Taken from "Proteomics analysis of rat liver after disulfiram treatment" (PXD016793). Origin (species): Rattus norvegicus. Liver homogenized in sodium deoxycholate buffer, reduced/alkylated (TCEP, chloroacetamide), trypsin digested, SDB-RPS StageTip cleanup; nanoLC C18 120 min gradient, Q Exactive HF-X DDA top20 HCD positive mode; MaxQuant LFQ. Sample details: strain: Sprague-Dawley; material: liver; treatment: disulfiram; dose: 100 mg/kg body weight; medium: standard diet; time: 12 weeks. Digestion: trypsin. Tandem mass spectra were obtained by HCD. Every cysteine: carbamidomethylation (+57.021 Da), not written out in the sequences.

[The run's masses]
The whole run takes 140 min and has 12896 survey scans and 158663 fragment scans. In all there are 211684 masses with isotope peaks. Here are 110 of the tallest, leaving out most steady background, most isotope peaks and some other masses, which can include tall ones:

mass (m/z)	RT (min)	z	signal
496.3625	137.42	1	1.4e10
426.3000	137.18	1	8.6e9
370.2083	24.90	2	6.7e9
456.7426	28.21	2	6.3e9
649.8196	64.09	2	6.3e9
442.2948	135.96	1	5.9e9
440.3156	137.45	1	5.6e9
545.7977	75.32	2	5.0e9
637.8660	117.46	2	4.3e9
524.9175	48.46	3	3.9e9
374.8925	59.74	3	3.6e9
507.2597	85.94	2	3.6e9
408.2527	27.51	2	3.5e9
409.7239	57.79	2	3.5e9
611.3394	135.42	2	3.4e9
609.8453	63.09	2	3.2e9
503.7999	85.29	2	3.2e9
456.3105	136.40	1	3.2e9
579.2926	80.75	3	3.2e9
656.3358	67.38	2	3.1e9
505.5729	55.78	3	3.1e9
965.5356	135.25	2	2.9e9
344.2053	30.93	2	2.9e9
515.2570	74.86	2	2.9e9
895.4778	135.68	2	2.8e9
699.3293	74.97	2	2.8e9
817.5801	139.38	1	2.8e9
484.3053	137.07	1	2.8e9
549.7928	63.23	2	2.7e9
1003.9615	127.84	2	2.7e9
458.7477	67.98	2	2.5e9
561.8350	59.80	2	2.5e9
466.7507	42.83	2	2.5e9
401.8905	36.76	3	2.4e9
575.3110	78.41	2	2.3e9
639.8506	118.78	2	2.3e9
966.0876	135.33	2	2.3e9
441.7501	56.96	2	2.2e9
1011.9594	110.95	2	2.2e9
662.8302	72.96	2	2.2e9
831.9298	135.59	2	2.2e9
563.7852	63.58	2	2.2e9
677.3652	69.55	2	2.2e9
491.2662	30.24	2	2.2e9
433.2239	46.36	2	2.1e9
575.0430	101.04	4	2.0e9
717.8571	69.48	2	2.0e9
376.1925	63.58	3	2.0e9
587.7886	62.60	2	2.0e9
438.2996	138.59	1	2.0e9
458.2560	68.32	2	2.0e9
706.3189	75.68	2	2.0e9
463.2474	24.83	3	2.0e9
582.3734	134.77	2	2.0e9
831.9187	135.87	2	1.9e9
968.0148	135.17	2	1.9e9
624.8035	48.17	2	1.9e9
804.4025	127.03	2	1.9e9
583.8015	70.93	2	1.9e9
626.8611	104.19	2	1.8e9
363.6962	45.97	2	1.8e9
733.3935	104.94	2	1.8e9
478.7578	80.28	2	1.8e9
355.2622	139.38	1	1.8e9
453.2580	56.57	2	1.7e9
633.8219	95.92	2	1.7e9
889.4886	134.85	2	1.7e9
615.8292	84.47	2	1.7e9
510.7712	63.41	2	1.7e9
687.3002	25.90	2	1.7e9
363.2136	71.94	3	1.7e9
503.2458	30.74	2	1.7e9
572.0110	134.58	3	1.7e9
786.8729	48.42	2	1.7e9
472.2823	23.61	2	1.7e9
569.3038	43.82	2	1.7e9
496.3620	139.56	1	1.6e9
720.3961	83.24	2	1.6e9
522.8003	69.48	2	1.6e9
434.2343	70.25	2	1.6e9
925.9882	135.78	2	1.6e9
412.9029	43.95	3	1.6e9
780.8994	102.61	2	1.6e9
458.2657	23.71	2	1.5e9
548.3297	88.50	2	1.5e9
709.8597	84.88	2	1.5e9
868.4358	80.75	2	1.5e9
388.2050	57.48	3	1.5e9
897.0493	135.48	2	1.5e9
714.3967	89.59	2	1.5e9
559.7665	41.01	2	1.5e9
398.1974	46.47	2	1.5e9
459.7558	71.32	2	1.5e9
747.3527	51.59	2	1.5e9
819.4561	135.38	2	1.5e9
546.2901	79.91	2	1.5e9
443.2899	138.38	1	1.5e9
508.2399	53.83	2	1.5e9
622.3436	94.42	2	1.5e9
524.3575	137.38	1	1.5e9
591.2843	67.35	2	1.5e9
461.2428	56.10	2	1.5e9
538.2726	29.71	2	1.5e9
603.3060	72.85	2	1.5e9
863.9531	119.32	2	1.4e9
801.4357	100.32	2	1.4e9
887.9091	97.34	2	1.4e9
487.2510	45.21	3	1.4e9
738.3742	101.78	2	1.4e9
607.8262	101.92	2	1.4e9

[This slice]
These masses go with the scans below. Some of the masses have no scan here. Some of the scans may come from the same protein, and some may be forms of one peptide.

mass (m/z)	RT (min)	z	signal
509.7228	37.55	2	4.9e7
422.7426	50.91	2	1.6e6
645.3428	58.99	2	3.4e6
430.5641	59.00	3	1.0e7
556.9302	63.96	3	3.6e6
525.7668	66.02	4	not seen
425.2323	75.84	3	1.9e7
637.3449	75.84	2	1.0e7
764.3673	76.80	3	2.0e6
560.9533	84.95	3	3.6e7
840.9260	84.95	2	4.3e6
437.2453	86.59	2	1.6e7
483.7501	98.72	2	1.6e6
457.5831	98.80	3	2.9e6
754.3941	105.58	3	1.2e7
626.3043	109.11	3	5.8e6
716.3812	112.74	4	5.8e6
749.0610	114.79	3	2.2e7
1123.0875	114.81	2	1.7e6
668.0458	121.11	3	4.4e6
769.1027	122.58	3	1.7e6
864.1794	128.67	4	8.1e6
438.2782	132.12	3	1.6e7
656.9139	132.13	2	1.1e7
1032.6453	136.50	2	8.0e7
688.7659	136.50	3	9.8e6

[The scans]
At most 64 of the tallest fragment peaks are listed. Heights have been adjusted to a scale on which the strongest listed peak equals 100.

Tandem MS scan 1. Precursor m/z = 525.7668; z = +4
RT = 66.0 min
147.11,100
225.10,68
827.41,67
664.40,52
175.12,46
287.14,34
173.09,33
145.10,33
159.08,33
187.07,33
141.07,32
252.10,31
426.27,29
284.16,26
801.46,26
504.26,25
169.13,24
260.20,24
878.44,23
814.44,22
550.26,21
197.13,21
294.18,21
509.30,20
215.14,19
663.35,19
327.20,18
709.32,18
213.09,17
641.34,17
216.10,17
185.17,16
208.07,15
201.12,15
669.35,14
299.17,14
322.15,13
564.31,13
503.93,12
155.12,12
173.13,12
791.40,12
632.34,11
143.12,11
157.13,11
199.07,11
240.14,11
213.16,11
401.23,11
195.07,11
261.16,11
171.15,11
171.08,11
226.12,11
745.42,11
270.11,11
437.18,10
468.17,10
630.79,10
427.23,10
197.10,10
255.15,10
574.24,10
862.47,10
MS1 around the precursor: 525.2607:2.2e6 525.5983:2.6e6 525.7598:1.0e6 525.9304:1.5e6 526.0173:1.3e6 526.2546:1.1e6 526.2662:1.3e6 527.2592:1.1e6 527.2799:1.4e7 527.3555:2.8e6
Peptide matches: none found

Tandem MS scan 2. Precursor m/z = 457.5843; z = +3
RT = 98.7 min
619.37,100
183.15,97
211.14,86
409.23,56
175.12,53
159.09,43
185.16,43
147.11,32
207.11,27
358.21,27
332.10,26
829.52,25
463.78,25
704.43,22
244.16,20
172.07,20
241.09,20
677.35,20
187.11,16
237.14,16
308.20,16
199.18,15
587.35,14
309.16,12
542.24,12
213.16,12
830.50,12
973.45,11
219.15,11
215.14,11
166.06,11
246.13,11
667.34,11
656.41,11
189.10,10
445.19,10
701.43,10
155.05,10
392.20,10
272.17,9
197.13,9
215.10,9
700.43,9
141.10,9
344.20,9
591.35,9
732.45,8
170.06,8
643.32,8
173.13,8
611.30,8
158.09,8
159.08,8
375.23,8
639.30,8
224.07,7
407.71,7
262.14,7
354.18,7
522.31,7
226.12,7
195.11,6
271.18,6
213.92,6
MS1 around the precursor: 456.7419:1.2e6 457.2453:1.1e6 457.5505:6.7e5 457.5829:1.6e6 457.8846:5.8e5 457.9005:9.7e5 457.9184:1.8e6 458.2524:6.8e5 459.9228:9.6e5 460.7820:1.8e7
Peptide matches:
- GNCLPPLPLPHR - 99%
Protein: Large ribosomal subunit protein bL17m (Mrpl17, Q6PDW6)
Identified fragments: 155.05 -> b2-NH3; 158.09 -> y1-NH3; 172.07 -> b2; 175.12 -> y1; 308.20 -> internal LPP; 332.10 -> b3; 358.21 -> y6-NH3^2; 392.20 -> y3-NH3; 409.23 -> y3; 445.19 -> b4; 463.78 -> y8^2; 522.31 -> y4; 542.24 -> b5; 619.37 -> y5; 639.30 -> b6; 732.45 -> y6

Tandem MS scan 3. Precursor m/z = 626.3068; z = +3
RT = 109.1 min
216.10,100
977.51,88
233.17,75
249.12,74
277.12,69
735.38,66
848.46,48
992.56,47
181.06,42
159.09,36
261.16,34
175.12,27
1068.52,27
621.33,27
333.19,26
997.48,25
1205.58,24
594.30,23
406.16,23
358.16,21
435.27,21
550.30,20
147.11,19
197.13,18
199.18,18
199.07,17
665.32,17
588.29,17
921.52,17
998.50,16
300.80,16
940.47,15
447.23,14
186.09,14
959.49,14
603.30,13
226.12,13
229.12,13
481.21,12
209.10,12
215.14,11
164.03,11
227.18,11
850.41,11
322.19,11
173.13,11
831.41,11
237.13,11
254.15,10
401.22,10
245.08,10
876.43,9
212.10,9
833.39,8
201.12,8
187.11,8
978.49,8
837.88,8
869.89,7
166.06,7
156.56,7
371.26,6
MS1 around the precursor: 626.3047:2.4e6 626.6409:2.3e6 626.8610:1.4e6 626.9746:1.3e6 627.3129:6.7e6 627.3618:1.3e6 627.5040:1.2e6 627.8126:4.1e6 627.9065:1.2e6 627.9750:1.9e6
Peptide matches:
- SQLDEVHAFQQFNWK - 99%
Protein: Spectrin alpha chain, erythrocytic 1 (Spta1, D4A678)
Identified fragments: 147.11 -> y1; 159.09 -> W immonium; 199.07 -> b2-NH3; 216.10 -> b2; 333.19 -> y2; 358.16 -> internal LDE; 447.23 -> y3; 481.21 -> internal DEVH; 594.30 -> y4; 603.30 -> y9^2; 831.41 -> y13^2; 833.39 -> y6-NH3; 850.41 -> y6; 997.48 -> y7; 1068.52 -> y8; 1205.58 -> y9

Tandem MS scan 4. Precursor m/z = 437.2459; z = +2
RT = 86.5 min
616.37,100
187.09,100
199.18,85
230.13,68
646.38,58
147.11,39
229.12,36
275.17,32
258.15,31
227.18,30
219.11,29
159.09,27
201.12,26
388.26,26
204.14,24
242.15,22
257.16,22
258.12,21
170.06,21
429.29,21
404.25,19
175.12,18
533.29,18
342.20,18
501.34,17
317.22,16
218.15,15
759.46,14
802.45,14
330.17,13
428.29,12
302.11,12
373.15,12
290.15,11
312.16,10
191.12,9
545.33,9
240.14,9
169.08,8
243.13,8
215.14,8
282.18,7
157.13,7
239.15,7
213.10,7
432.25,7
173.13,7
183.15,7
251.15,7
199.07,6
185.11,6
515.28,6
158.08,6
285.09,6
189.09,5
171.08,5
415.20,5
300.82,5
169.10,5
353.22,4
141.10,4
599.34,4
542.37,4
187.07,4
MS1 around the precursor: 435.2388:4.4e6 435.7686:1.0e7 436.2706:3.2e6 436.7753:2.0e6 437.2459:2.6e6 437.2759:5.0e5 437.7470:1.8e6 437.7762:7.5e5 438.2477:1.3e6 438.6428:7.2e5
Peptide matches:
- AWDLLQK - 99%
Protein: Bifunctional coenzyme A synthase (Coasy, Q5XIA5)
Identified fragments: 147.11 -> y1; 159.09 -> W immonium; 230.13 -> a2; 257.16 -> y2-H2O; 258.12 -> b2; 275.17 -> y2; 342.20 -> internal DLL; 373.15 -> b3; 388.26 -> y3; 415.20 -> internal WDL; 501.34 -> y4; 599.34 -> y5-NH3; 616.37 -> y5; 802.45 -> y6

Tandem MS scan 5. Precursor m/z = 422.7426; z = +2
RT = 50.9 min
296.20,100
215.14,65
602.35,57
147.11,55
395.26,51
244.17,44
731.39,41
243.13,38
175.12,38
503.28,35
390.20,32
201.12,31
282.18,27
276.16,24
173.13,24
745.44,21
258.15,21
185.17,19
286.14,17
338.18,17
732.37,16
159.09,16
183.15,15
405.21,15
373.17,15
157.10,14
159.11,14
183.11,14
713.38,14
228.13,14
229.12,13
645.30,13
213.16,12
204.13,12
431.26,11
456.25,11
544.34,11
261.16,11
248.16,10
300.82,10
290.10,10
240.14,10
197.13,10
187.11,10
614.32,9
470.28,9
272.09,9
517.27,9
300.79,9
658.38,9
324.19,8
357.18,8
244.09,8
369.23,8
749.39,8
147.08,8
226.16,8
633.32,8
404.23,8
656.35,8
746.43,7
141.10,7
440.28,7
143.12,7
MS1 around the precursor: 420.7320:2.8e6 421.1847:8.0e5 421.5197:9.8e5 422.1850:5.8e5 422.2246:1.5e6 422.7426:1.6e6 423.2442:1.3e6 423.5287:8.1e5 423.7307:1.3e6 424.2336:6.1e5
Peptide matches:
- IEVLNEK - 99%
Protein: Spectrin alpha chain, erythrocytic 1 (Spta1, D4A678)
Identified fragments: 147.11 -> y1; 215.14 -> a2; 243.13 -> b2; 258.15 -> y2-H2O; 276.16 -> y2; 324.19 -> b3-H2O; 357.18 -> internal LNE; 373.17 -> y3-NH3; 390.20 -> y3; 456.25 -> internal EVLN; 503.28 -> y4; 602.35 -> y5; 713.38 -> y6-H2O; 731.39 -> y6

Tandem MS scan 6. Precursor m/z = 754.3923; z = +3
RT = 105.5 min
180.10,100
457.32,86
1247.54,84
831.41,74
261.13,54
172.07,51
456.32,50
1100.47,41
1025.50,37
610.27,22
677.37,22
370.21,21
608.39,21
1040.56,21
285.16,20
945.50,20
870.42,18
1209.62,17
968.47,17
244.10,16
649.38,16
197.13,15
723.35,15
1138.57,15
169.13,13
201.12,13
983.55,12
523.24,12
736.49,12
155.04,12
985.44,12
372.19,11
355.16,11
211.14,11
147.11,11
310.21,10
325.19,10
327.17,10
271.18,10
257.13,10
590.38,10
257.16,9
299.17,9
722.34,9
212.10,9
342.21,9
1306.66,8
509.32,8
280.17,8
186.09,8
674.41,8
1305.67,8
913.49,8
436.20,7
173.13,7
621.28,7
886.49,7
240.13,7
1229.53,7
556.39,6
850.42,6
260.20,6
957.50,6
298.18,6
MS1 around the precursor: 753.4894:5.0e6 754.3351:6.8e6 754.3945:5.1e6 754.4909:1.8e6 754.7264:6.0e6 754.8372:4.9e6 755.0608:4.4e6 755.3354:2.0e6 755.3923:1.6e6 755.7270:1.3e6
Peptide matches:
- GNLSPNLLM[Oxidation]HQGPPDTAELIK - 99%
Protein: Alpha-ketoglutarate dehydrogenase subunit 4 (Kgd4, A0A8I6AK02)
Identified fragments: 147.11 -> y1; 155.04 -> b2-NH3; 172.07 -> b2; 257.16 -> a3; 260.20 -> y2; 285.16 -> b3; 355.16 -> b4-NH3; 372.19 -> b4; 674.41 -> y6; 886.49 -> y8; 913.49 -> y17-CH4SO^2; 945.50 -> y17^2; 983.55 -> y9; 1040.56 -> y10; 1305.67 -> y12

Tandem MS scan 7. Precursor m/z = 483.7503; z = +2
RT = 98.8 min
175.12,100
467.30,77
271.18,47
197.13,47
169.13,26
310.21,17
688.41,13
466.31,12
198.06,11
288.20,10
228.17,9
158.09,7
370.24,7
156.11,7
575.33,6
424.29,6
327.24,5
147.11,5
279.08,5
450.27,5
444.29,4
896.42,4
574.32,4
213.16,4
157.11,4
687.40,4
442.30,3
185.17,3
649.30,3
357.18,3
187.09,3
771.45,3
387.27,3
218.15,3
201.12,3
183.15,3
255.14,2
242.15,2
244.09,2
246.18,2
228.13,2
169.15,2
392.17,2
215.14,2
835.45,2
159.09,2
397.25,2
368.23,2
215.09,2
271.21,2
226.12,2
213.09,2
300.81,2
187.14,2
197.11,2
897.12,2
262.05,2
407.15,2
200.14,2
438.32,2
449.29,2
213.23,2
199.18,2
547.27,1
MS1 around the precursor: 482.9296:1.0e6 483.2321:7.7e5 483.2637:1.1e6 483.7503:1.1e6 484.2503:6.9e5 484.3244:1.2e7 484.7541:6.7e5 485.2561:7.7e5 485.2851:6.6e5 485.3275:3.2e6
Peptide matches:
- MM[Oxidation]LMGLVR - 90%
- M[Oxidation]MLMGLVR - 5%
These differ only in where the modification sits.
Protein: Peroxiredoxin-like 2A (Prxl2a, Q6AXX6)
Identified fragments (top candidate): 157.11 -> y1-H2O; 158.09 -> y1-NH3; 175.12 -> y1; 215.09 -> b2-CH4SO; 279.08 -> b2; 370.24 -> y3-NH3; 387.27 -> y3; 392.17 -> b3; 444.29 -> y4; 575.33 -> y5; 688.41 -> y6; 771.45 -> y7-CH4SO; 835.45 -> y7

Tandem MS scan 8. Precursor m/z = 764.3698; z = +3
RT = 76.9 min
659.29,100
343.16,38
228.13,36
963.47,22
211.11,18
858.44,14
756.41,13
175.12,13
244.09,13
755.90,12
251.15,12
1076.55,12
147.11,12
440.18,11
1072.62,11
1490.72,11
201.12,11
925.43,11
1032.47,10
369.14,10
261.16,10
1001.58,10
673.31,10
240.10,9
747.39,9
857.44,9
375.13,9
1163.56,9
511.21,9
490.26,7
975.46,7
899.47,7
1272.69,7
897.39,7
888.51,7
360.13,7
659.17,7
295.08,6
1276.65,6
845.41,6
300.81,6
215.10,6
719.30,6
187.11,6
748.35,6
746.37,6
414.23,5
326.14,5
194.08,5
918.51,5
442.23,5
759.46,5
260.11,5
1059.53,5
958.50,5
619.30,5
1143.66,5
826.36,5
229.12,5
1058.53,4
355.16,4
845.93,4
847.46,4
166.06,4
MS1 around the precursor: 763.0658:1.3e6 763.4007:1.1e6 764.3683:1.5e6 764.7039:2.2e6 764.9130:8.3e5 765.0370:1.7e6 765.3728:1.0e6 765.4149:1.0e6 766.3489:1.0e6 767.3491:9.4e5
Peptide matches:
- VQDVCAQGEDILSKEETQNK - 99%
Protein: Spectrin alpha chain, erythrocytic 1 (Spta1, D4A678)
Identified fragments: 147.11 -> y1; 211.11 -> b2-NH3; 228.13 -> b2; 261.16 -> y2; 326.14 -> b3-NH3; 343.16 -> b3; 360.13 -> internal CAQ; 375.13 -> internal DVC; 414.23 -> a4; 442.23 -> b4; 490.26 -> y4; 619.30 -> y5; 673.31 -> b6; 748.35 -> y6; 845.41 -> y15^2; 858.44 -> y7-H2O; 925.43 -> y16^2; 963.47 -> y8; 1032.47 -> y18^2; 1059.53 -> y9-NH3; 1076.55 -> y9; 1490.72 -> y13

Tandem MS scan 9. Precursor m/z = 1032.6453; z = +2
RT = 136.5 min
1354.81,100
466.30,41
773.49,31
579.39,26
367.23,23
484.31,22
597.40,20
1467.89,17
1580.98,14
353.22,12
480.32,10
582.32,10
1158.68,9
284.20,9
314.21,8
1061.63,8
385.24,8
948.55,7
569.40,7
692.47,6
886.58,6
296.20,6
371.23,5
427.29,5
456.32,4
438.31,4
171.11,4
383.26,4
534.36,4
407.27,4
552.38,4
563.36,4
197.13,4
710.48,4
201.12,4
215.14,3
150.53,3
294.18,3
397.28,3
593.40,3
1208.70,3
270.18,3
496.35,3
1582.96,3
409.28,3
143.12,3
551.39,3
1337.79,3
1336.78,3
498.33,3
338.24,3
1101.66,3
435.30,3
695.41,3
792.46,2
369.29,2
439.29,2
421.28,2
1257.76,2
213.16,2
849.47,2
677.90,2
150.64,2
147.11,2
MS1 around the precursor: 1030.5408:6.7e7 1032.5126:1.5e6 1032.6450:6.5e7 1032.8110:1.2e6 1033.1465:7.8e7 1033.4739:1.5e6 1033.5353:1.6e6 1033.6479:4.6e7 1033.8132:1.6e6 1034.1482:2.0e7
Peptide matches:
- GILTVIIPVGSQLPLGVIFK - 99%
Protein: Lysosome-associated membrane glycoprotein 2 (Lamp2, P17046)
Identified fragments: 143.12 -> a2; 147.11 -> y1; 171.11 -> b2; 197.13 -> internal PV; 201.12 -> internal TV; 213.16 -> internal VI; 215.14 -> internal LT; 270.18 -> internal LGV; 284.20 -> b3; 294.18 -> y2; 296.20 -> internal LTV-H2O; 314.21 -> internal LTV; 367.23 -> b4-H2O; 383.26 -> internal LGVI; 385.24 -> b4; 407.27 -> y3; 427.29 -> internal ILTV; 456.32 -> a5; 466.30 -> b5-H2O; 480.32 -> internal PLGVI; 484.31 -> b5; 563.36 -> y5; 569.40 -> a6; 579.39 -> b6-H2O; 582.32 -> internal PVGSQL; 597.40 -> b6; 677.90 -> y13^2; 692.47 -> b7-H2O; 710.48 -> b7; 773.49 -> y7; 886.58 -> y8; 1101.66 -> y10; 1158.68 -> y11; 1257.76 -> y12; 1354.81 -> y13; 1467.89 -> y14; 1580.98 -> y15

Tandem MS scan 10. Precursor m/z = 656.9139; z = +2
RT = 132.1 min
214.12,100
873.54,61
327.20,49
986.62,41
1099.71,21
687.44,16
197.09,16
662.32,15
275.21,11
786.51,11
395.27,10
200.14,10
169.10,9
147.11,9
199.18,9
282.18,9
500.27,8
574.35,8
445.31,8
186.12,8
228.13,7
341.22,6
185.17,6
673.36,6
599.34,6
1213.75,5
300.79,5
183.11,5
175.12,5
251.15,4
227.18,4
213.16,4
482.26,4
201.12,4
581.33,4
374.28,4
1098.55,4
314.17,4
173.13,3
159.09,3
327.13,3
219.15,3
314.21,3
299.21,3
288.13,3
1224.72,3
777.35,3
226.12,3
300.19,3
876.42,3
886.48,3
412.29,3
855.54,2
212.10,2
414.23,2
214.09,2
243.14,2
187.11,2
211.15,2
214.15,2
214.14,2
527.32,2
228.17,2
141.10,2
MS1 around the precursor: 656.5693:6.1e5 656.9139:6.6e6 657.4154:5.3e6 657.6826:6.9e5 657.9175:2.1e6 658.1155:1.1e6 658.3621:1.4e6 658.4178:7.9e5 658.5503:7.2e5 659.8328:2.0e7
Peptide matches:
- VNLLSVLEAVKK - 99%
Protein: Peroxiredoxin-like 2A (Prxl2a, Q6AXX6)
Identified fragments: 147.11 -> y1; 169.10 -> internal SV-H2O; 173.13 -> internal LS-CO; 183.11 -> internal LS-H2O; 185.17 -> internal VL-CO; 186.12 -> a2; 187.11 -> internal SV; 197.09 -> b2-NH3; 199.18 -> internal LL-CO; 200.14 -> internal NL-CO; 201.12 -> internal LS; 213.16 -> internal VL; 214.12 -> b2; 227.18 -> internal LL; 228.13 -> internal NL; 228.17 -> internal VK; 243.14 -> internal LE; 275.21 -> y2; 282.18 -> internal LSV-H2O; 299.21 -> a3; 300.19 -> internal LSV; 314.17 -> internal LEA; 314.21 -> internal LLS; 327.20 -> b3; 341.22 -> internal NLL; 374.28 -> y3; 445.31 -> y4; 527.32 -> b5; 574.35 -> y5; 687.44 -> y6; 786.51 -> y7; 873.54 -> y8; 986.62 -> y9; 1099.71 -> y10; 1213.75 -> y11

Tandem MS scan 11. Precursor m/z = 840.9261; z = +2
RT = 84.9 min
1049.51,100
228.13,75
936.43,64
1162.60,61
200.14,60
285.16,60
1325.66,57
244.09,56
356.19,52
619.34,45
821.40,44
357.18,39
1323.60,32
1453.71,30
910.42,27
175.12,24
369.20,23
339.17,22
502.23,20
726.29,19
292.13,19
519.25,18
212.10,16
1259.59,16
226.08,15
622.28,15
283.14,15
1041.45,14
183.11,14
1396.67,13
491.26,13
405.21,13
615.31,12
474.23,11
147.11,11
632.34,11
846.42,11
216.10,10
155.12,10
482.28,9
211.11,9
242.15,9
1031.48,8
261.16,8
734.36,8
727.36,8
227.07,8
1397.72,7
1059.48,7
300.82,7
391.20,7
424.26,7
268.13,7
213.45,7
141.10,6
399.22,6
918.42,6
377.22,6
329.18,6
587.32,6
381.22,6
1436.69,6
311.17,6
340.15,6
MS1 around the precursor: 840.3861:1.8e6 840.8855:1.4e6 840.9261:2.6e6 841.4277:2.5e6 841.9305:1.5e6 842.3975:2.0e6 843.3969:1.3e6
Peptide matches:
- NLGAYIIDSDHLGHR - 99%
Protein: Bifunctional coenzyme A synthase (Coasy, Q5XIA5)
Identified fragments: 175.12 -> y1; 200.14 -> a2; 211.11 -> b2-NH3; 228.13 -> b2; 242.15 -> internal LGA; 268.13 -> b3-NH3; 285.16 -> b3; 292.13 -> internal GAY; 339.17 -> b4-NH3; 356.19 -> b4; 369.20 -> y3; 405.21 -> internal LGAY; 482.28 -> y4; 491.26 -> a5; 502.23 -> b5-NH3; 519.25 -> b5; 615.31 -> b6-NH3; 619.34 -> y5; 632.34 -> b6; 727.36 -> y13^2; 734.36 -> y6; 821.40 -> y7; 918.42 -> y8-H2O; 936.43 -> y8; 1049.51 -> y9; 1162.60 -> y10; 1325.66 -> y11; 1436.69 -> y13-NH3; 1453.71 -> y13

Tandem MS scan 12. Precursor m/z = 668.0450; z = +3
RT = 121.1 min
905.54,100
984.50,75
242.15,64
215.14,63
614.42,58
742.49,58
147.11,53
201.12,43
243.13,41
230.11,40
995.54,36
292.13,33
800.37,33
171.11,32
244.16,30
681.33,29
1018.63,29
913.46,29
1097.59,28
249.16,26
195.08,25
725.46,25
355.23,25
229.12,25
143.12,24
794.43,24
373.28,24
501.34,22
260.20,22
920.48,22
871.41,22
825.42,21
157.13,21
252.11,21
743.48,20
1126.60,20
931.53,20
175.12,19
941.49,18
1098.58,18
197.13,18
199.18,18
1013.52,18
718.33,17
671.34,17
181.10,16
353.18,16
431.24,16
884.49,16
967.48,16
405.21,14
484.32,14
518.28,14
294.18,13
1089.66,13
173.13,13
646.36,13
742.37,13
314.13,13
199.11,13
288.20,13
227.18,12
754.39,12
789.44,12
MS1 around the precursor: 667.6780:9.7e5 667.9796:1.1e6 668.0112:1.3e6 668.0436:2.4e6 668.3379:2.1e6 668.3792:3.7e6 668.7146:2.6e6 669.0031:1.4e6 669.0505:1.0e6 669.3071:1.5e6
Peptide matches:
- LENGKEELALYQIQLLK - 99%
Protein: Bifunctional coenzyme A synthase (Coasy, Q5XIA5)
Identified fragments: 147.11 -> y1; 199.18 -> internal LL-CO; 215.14 -> a2; 227.18 -> internal LL; 242.15 -> internal QI; 243.13 -> b2; 260.20 -> y2; 292.13 -> internal YQ; 355.23 -> internal IQL; 373.28 -> y3; 405.21 -> internal LYQ; 484.32 -> y4-NH3; 501.34 -> y4; 614.42 -> y5; 671.34 -> b6; 725.46 -> y6-NH3; 742.49 -> y6; 800.37 -> b7; 905.54 -> y7; 913.46 -> b8; 967.48 -> b9-NH3; 984.50 -> b9; 1018.63 -> y8; 1089.66 -> y9; 1097.59 -> b10

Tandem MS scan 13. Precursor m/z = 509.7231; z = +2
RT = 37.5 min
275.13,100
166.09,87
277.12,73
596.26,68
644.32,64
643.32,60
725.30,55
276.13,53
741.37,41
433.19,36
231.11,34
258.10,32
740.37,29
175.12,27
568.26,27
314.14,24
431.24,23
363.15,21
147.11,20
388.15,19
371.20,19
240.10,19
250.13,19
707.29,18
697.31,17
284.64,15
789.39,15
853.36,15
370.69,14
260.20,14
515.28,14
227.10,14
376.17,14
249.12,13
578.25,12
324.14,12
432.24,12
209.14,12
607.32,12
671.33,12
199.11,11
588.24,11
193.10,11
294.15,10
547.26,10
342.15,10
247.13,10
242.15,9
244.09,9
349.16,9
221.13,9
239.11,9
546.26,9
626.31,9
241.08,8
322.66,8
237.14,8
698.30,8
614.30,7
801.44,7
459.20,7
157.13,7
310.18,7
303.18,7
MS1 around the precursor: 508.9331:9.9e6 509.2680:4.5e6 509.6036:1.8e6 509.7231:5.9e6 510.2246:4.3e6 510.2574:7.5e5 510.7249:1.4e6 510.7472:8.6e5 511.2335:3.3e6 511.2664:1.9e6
Peptide matches:
- HHTGYEQF - 99%
Protein: Lysosome-associated membrane glycoprotein 2 (Lamp2, P17046)
Identified fragments: 166.09 -> y1; 247.13 -> a2; 275.13 -> b2; 276.13 -> y2-H2O; 277.12 -> y2-NH3; 294.15 -> y2; 363.15 -> b6^2; 376.17 -> b3; 433.19 -> b4; 459.20 -> internal HTGY; 568.26 -> a5; 578.25 -> b5-H2O; 596.26 -> b5; 697.31 -> a6; 707.29 -> b6-H2O; 725.30 -> b6; 853.36 -> b7

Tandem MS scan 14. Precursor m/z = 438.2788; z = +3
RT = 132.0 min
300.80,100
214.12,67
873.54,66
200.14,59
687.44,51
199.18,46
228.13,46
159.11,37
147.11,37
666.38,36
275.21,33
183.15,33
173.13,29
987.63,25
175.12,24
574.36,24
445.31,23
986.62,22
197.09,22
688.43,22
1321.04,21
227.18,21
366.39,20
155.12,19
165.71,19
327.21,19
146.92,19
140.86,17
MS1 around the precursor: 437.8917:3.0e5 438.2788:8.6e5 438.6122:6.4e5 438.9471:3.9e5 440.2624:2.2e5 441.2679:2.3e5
The same neutral mass as scan 10, in a different charge state and at about the same time. Shared peaks include scan 10's b3, y1, y2, y4, y5, y6, y8 and y9.
Peptide matches:
- VNLLSVLEAVKK - 99%
Protein: Peroxiredoxin-like 2A (Prxl2a, Q6AXX6)
Identified fragments: 147.11 -> y1; 197.09 -> b2-NH3; 214.12 -> b2; 275.21 -> y2; 327.21 -> b3; 445.31 -> y4; 574.36 -> y5; 687.44 -> y6; 873.54 -> y8; 986.62 -> y9; 987.63 -> y9+i

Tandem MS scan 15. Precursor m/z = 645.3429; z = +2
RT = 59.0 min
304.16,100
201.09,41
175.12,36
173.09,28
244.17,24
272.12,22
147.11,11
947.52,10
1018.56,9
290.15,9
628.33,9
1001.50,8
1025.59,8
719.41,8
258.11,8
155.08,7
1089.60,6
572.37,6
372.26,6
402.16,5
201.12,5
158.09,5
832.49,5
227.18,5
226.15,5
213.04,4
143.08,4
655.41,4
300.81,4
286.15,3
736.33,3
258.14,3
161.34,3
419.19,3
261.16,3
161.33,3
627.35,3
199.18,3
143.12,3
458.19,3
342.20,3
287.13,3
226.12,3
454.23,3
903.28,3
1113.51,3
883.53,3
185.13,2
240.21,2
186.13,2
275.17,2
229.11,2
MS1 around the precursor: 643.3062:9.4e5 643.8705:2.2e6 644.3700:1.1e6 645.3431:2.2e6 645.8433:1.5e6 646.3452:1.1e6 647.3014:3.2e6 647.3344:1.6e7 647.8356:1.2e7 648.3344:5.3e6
Peptide matches:
- AEAADLM[Oxidation]SLKPK - 99%
Protein: Peroxiredoxin-like 2A (Prxl2a, Q6AXX6)
Identified fragments: 147.11 -> y1; 173.09 -> a2; 201.09 -> b2; 226.15 -> y2-H2O; 244.17 -> y2; 258.11 -> internal AAD; 272.12 -> b3; 372.26 -> y3; 458.19 -> b5; 572.37 -> y5; 655.41 -> y6-CH4SO; 719.41 -> y6; 832.49 -> y7; 883.53 -> y8-CH4SO; 947.52 -> y8; 1018.56 -> y9; 1025.59 -> y10-CH4SO; 1089.60 -> y10

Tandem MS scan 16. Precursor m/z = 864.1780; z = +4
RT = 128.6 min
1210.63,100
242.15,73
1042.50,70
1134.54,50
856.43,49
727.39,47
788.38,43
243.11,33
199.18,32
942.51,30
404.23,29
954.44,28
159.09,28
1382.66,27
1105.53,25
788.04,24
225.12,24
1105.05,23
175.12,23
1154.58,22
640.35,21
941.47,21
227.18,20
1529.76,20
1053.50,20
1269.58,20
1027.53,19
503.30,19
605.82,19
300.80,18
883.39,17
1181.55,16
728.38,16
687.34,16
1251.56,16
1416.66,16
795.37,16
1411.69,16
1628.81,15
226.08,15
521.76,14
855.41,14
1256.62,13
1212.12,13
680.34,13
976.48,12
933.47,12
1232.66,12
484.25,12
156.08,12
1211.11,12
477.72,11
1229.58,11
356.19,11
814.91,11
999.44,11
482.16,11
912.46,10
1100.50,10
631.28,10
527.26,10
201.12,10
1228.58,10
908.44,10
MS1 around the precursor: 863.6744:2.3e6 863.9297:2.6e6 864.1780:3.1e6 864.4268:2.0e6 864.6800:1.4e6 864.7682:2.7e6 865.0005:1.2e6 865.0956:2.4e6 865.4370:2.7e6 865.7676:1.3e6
Peptide matches:
- LQNQM[Oxidation]SGQQLVEQSHVVLCTLWESHVTQR as its M+2 isotope - 85%
- LQNQM[Oxidation]SGQ[Deamidated]QLVEQSHVVLCTLWESHVTQR as its M+1 isotope - 5%
- LQNQM[Oxidation]SGQQ[Deamidated]LVEQSHVVLCTLWESHVTQR as its M+1 isotope - 5%
The extra dalton could be deamidation or an isotope peak.
Protein: Bifunctional coenzyme A synthase (Coasy, Q5XIA5)
Identified fragments (top candidate): 159.09 -> W immonium; 175.12 -> y1; 201.12 -> internal VT; 225.12 -> b2-NH3; 242.15 -> b2; 243.11 -> internal QN; 356.19 -> b3; 404.23 -> y3; 484.25 -> b4; 503.30 -> y4; 521.76 -> y8^2; 631.28 -> b5; 640.35 -> y5; 727.39 -> y6; 814.91 -> y13^2; 856.43 -> y7; 912.46 -> b16^2; 976.48 -> y16^2; 1042.50 -> y8; 1105.05 -> y18^2; 1154.58 -> y19^2; 1211.11 -> y20^2; 1256.62 -> y10; 1416.66 -> y11; 1529.76 -> y12; 1628.81 -> y13

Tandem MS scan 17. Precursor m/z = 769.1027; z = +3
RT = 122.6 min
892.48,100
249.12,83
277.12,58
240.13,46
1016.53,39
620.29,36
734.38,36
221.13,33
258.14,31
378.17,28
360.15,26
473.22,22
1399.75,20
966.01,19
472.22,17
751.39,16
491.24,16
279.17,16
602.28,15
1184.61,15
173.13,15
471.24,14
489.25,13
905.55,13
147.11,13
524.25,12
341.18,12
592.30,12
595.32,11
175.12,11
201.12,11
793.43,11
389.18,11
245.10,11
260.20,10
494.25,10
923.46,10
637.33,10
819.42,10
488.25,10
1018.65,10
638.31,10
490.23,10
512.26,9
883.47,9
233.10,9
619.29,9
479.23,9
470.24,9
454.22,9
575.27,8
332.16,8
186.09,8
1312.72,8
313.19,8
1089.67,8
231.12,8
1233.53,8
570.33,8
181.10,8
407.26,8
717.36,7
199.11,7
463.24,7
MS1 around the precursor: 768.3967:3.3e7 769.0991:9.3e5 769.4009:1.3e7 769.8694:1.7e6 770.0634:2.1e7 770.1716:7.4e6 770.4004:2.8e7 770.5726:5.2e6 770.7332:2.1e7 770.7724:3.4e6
Against scan 12, the neutral mass is about 303.17 Da heavier. Shared peaks include scan 12's y1, y2, y7, y8 and y9.
Peptide matches:
- FRLENGKEELALYQIQLLK - 80%
Protein: Bifunctional coenzyme A synthase (Coasy, Q5XIA5), if the peptide is right
Identified fragments: 147.11 -> y1; 260.20 -> y2; 717.36 -> b6; 905.55 -> y7; 1018.65 -> y8; 1089.67 -> y9
Likely interfering peptide: FETFPTSVSKDELEKYFIK [z=3] - 277.12 -> b2; 378.17 -> b3; 407.26 -> y3; 570.33 -> y4; 1184.61 -> y9; 1312.72 -> y10; 1399.75 -> y11

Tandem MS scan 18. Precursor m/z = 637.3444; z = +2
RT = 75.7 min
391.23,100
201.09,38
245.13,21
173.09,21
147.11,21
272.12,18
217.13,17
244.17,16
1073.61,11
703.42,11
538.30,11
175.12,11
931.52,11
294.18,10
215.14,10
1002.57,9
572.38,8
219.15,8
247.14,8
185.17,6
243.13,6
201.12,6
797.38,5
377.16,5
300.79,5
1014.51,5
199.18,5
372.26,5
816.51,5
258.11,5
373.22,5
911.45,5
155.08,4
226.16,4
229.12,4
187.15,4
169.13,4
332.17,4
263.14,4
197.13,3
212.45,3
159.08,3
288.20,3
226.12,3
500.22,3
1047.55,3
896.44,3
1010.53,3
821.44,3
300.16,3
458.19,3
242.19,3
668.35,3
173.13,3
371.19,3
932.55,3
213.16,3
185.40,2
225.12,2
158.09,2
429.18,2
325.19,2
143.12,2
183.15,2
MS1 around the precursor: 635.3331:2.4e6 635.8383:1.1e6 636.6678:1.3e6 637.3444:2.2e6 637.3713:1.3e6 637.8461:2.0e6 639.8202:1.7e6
Compared with scan 15, this peptide measures about 16.00 Da lighter. Recurring here: that scan's b2, b3, b5, y1, y2, y3 and y5. Moved by the same mass: that scan's y6 to 703.42, y7 to 816.51, y8 to 931.52, y9 to 1002.57, y10 to 1073.61.
Peptide matches:
- AEAADLMSLKPK - 99%
Protein: Peroxiredoxin-like 2A (Prxl2a, Q6AXX6)
Identified fragments: 147.11 -> y1; 173.09 -> a2; 201.09 -> b2; 226.16 -> y2-H2O; 244.17 -> y2; 258.11 -> internal AAD; 272.12 -> b3; 300.16 -> internal ADL; 332.17 -> internal LMS; 371.19 -> internal AADL; 372.26 -> y3; 458.19 -> b5; 572.38 -> y5; 703.42 -> y6; 816.51 -> y7; 931.52 -> y8; 1002.57 -> y9; 1073.61 -> y10

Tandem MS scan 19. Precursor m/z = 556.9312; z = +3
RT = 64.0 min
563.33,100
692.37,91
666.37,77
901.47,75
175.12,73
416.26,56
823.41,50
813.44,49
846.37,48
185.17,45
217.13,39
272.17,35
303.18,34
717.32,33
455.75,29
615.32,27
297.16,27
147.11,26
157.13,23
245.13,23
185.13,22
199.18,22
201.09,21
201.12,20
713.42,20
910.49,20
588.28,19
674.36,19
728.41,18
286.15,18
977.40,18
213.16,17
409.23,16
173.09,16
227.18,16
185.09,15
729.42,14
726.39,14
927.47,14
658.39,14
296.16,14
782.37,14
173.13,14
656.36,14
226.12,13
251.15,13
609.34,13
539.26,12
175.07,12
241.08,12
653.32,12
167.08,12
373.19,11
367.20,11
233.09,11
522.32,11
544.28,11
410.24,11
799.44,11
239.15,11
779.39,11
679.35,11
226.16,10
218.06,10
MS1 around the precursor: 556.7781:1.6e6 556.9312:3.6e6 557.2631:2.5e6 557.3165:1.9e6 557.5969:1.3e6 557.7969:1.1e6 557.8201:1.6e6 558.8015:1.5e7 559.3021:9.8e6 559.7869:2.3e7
Peptide matches:
- KPM[Oxidation]SQEEMEFIQR - 99%
Protein: Alpha-ketoglutarate dehydrogenase subunit 4 (Kgd4, A0A8I6AK02)
Identified fragments: 175.12 -> y1; 226.16 -> b2; 286.15 -> y2-NH3; 303.18 -> y2; 373.19 -> b3; 416.26 -> y3; 563.33 -> y4; 588.28 -> b5; 653.32 -> b6-CH4SO; 674.36 -> y5-H2O; 692.37 -> y5; 717.32 -> b6; 782.37 -> b7-CH4SO; 823.41 -> y6; 846.37 -> b7; 977.40 -> b8

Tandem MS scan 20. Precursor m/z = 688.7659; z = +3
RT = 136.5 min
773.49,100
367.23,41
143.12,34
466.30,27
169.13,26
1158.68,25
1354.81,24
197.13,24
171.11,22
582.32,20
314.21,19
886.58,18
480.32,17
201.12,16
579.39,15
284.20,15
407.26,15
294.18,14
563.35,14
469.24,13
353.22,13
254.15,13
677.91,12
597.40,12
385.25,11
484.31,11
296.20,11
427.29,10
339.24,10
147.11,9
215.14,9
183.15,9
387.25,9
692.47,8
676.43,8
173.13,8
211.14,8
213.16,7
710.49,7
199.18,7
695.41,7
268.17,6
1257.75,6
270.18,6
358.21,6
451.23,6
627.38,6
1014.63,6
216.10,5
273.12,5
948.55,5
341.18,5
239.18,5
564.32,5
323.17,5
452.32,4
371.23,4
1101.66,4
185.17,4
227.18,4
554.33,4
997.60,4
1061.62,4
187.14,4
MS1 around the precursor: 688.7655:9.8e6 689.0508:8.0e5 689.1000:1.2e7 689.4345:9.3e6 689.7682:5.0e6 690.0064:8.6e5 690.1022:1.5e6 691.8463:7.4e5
The same neutral mass as scan 9, in a different charge state and at about the same time. The peaks in common include that scan's y5, y7, y8, y10, y11, y12, y13 and y13^2.
Peptide matches:
- GILTVIIPVGSQLPLGVIFK - 99%
Protein: Lysosome-associated membrane glycoprotein 2 (Lamp2, P17046)
Identified fragments: 143.12 -> a2; 147.11 -> y1; 169.13 -> internal PV-CO; 171.11 -> b2; 173.13 -> internal TV-CO; 183.15 -> internal IP-CO; 185.17 -> internal VI-CO; 187.14 -> internal LT-CO; 197.13 -> internal PV; 199.18 -> internal IL-CO; 201.12 -> internal TV; 211.14 -> internal IP; 213.16 -> internal VI; 215.14 -> internal LT; 216.10 -> internal SQ; 227.18 -> internal IL; 254.15 -> internal PVG; 268.17 -> internal PLG; 270.18 -> internal LGV; 273.12 -> internal GSQ; 284.20 -> b3; 294.18 -> y2; 296.20 -> internal LTV-H2O; 314.21 -> internal LTV; 341.18 -> internal PVGS; 367.23 -> b4-H2O; 385.25 -> b4; 387.25 -> y7^2; 407.26 -> y3; 427.29 -> internal ILTV; 466.30 -> b5-H2O; 469.24 -> internal PVGSQ; 480.32 -> internal PLGVI; 484.31 -> b5; 563.35 -> y5; 579.39 -> b6-H2O; 582.32 -> internal PVGSQL; 597.40 -> b6; 627.38 -> internal PLGVIF; 676.43 -> y6; 677.91 -> y13^2; 692.47 -> b7-H2O; 710.49 -> b7; 773.49 -> y7; 886.58 -> y8; 997.60 -> y9-NH3; 1014.63 -> y9; 1101.66 -> y10; 1158.68 -> y11; 1257.75 -> y12; 1354.81 -> y13

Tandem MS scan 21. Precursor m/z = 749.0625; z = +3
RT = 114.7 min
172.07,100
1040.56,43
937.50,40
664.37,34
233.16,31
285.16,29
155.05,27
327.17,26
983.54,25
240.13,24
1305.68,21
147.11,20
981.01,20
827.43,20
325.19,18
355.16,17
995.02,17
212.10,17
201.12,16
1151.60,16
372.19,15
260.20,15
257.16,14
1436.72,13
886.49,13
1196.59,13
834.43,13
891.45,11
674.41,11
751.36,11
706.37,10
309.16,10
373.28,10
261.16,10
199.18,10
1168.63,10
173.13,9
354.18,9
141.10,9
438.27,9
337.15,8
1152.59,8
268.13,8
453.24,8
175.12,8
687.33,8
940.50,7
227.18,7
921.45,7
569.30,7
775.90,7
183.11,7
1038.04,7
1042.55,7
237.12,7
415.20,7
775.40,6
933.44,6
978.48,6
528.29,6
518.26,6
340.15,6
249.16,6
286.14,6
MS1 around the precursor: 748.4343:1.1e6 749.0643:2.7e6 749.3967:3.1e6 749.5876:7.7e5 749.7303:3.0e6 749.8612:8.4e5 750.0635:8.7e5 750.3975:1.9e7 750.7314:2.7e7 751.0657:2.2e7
Against scan 6, the neutral mass is about 15.99 Da lighter. Shared peaks include scan 6's b4, y1, y2, y6, y8, y9, y10 and y12. Moved by the same mass, divided by the ion's charge: that scan's y17^2 to 937.50.
Peptide matches:
- GNLSPNLLMHQGPPDTAELIK - 99%
Protein: Alpha-ketoglutarate dehydrogenase subunit 4 (Kgd4, A0A8I6AK02)
Identified fragments: 147.11 -> y1; 155.05 -> b2-NH3; 172.07 -> b2; 173.13 -> internal LS-CO; 183.11 -> internal LS-H2O; 199.18 -> internal LL-CO; 201.12 -> internal LS; 212.10 -> internal PN; 227.18 -> internal LL; 257.16 -> a3; 260.20 -> y2; 268.13 -> b3-NH3; 285.16 -> b3; 325.19 -> internal PNL; 354.18 -> b4-H2O; 355.16 -> b4-NH3; 372.19 -> b4; 373.28 -> y3; 438.27 -> internal PNLL; 674.41 -> y6; 706.37 -> internal PNLLMH; 886.49 -> y8; 937.50 -> y17^2; 981.01 -> y18^2; 983.54 -> y9; 1040.56 -> y10; 1151.60 -> y11-NH3; 1168.63 -> y11; 1305.68 -> y12; 1436.72 -> y13

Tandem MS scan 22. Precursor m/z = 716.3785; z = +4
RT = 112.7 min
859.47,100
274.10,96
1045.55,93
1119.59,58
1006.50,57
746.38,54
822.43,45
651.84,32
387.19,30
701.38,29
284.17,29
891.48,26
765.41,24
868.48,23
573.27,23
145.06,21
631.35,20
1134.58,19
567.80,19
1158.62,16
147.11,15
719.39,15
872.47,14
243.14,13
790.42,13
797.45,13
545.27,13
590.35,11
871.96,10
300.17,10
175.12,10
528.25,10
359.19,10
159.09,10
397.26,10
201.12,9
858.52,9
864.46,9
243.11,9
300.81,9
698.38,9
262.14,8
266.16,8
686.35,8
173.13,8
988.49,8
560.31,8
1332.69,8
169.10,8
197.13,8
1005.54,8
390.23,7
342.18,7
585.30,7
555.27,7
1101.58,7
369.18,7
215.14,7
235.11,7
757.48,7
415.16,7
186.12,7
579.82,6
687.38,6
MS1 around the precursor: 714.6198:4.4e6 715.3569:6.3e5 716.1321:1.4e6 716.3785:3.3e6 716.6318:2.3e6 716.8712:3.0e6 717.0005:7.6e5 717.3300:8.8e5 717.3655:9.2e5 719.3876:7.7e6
Peptide matches:
- RLEGELVAHEPAVQNVLDTAESLKDK as its M+1 isotope - 99%
Protein: Spectrin alpha chain, erythrocytic 1 (Spta1, D4A678)
Identified fragments: 147.11 -> y1; 262.14 -> y2; 342.18 -> internal VQN; 390.23 -> y3; 567.80 -> b10^2; 585.30 -> b5; 590.35 -> y5; 651.84 -> b12^2; 698.38 -> b6; 701.38 -> b13^2; 719.39 -> y6; 765.41 -> b14^2; 790.42 -> y7; 797.45 -> b7; 822.43 -> b15^2; 864.46 -> y16^2; 868.48 -> b8; 871.96 -> b16^2; 872.47 -> b16^2+i; 891.48 -> y8; 988.49 -> y9-H2O; 1005.54 -> b9; 1006.50 -> y9; 1101.58 -> y10-H2O; 1119.59 -> y10; 1134.58 -> b10; 1332.69 -> y12

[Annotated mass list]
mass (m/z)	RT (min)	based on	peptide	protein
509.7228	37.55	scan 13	HHTGYEQF	Lamp2
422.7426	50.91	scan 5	IEVLNEK	Spta1
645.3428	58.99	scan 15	AEAADLM[Oxidation]SLKPK	Prxl2a
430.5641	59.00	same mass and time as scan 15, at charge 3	AEAADLM[Oxidation]SLKPK	Prxl2a
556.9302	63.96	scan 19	KPM[Oxidation]SQEEMEFIQR	Kgd4
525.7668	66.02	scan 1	no label	-
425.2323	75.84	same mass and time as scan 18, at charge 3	AEAADLMSLKPK	Prxl2a
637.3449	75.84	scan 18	AEAADLMSLKPK	Prxl2a
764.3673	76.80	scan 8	VQDVCAQGEDILSKEETQNK	Spta1
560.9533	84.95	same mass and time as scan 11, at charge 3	NLGAYIIDSDHLGHR	Coasy
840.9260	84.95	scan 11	NLGAYIIDSDHLGHR	Coasy
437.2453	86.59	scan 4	AWDLLQK	Coasy
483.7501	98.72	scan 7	MM[Oxidation]LMGLVR (site uncertain)	Prxl2a
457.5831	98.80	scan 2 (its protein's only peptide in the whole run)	GNCLPPLPLPHR	Mrpl17 (rests on one peptide)
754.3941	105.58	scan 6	GNLSPNLLM[Oxidation]HQGPPDTAELIK	Kgd4
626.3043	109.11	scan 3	SQLDEVHAFQQFNWK	Spta1
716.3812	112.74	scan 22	RLEGELVAHEPAVQNVLDTAESLKDK as its M+1 isotope	Spta1
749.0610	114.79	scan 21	GNLSPNLLMHQGPPDTAELIK	Kgd4
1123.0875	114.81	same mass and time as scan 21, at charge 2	GNLSPNLLMHQGPPDTAELIK	Kgd4
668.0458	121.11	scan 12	LENGKEELALYQIQLLK	Coasy
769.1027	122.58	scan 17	FRLENGKEELALYQIQLLK (uncertain)	Coasy, if the peptide is right
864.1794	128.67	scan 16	LQNQM[Oxidation]SGQQLVEQSHVVLCTLWESHVTQR as its M+2 isotope	Coasy
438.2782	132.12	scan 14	VNLLSVLEAVKK	Prxl2a
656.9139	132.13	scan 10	VNLLSVLEAVKK	Prxl2a
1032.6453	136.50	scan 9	GILTVIIPVGSQLPLGVIFK	Lamp2
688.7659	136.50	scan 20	GILTVIIPVGSQLPLGVIFK	Lamp2

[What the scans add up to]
- Scans 3, 5, 8 and 22: 4 peptides of Spectrin alpha chain, erythrocytic 1 (Spta1, D4A678). These scans cover residues 1755-1780, 1873-1892, 1899-1905 and 1918-1932 of its 2415 residues.
- Scans 4, 11, 12 and 16: 4 peptides of Bifunctional coenzyme A synthase (Coasy, Q5XIA5). These scans cover residues 302-318, 379-393, 514-542 and 547-553 of its 563 residues. Scan 17 may belong here too.
- Scans 6, 19 and 21: 2 peptides of Alpha-ketoglutarate dehydrogenase subunit 4 (Kgd4, A0A8I6AK02). These scans cover residues 110-130 and 139-151 of its 155 residues.
- Scans 7, 10, 14, 15 and 18: 3 peptides of Peroxiredoxin-like 2A (Prxl2a, Q6AXX6). These scans cover residues 90-101, 148-155 and 207-218 of its 229 residues.
- Scans 9, 13 and 20: 2 peptides of Lysosome-associated membrane glycoprotein 2 (Lamp2, P17046). These scans cover residues 129-148 and 404-411 of its 411 residues.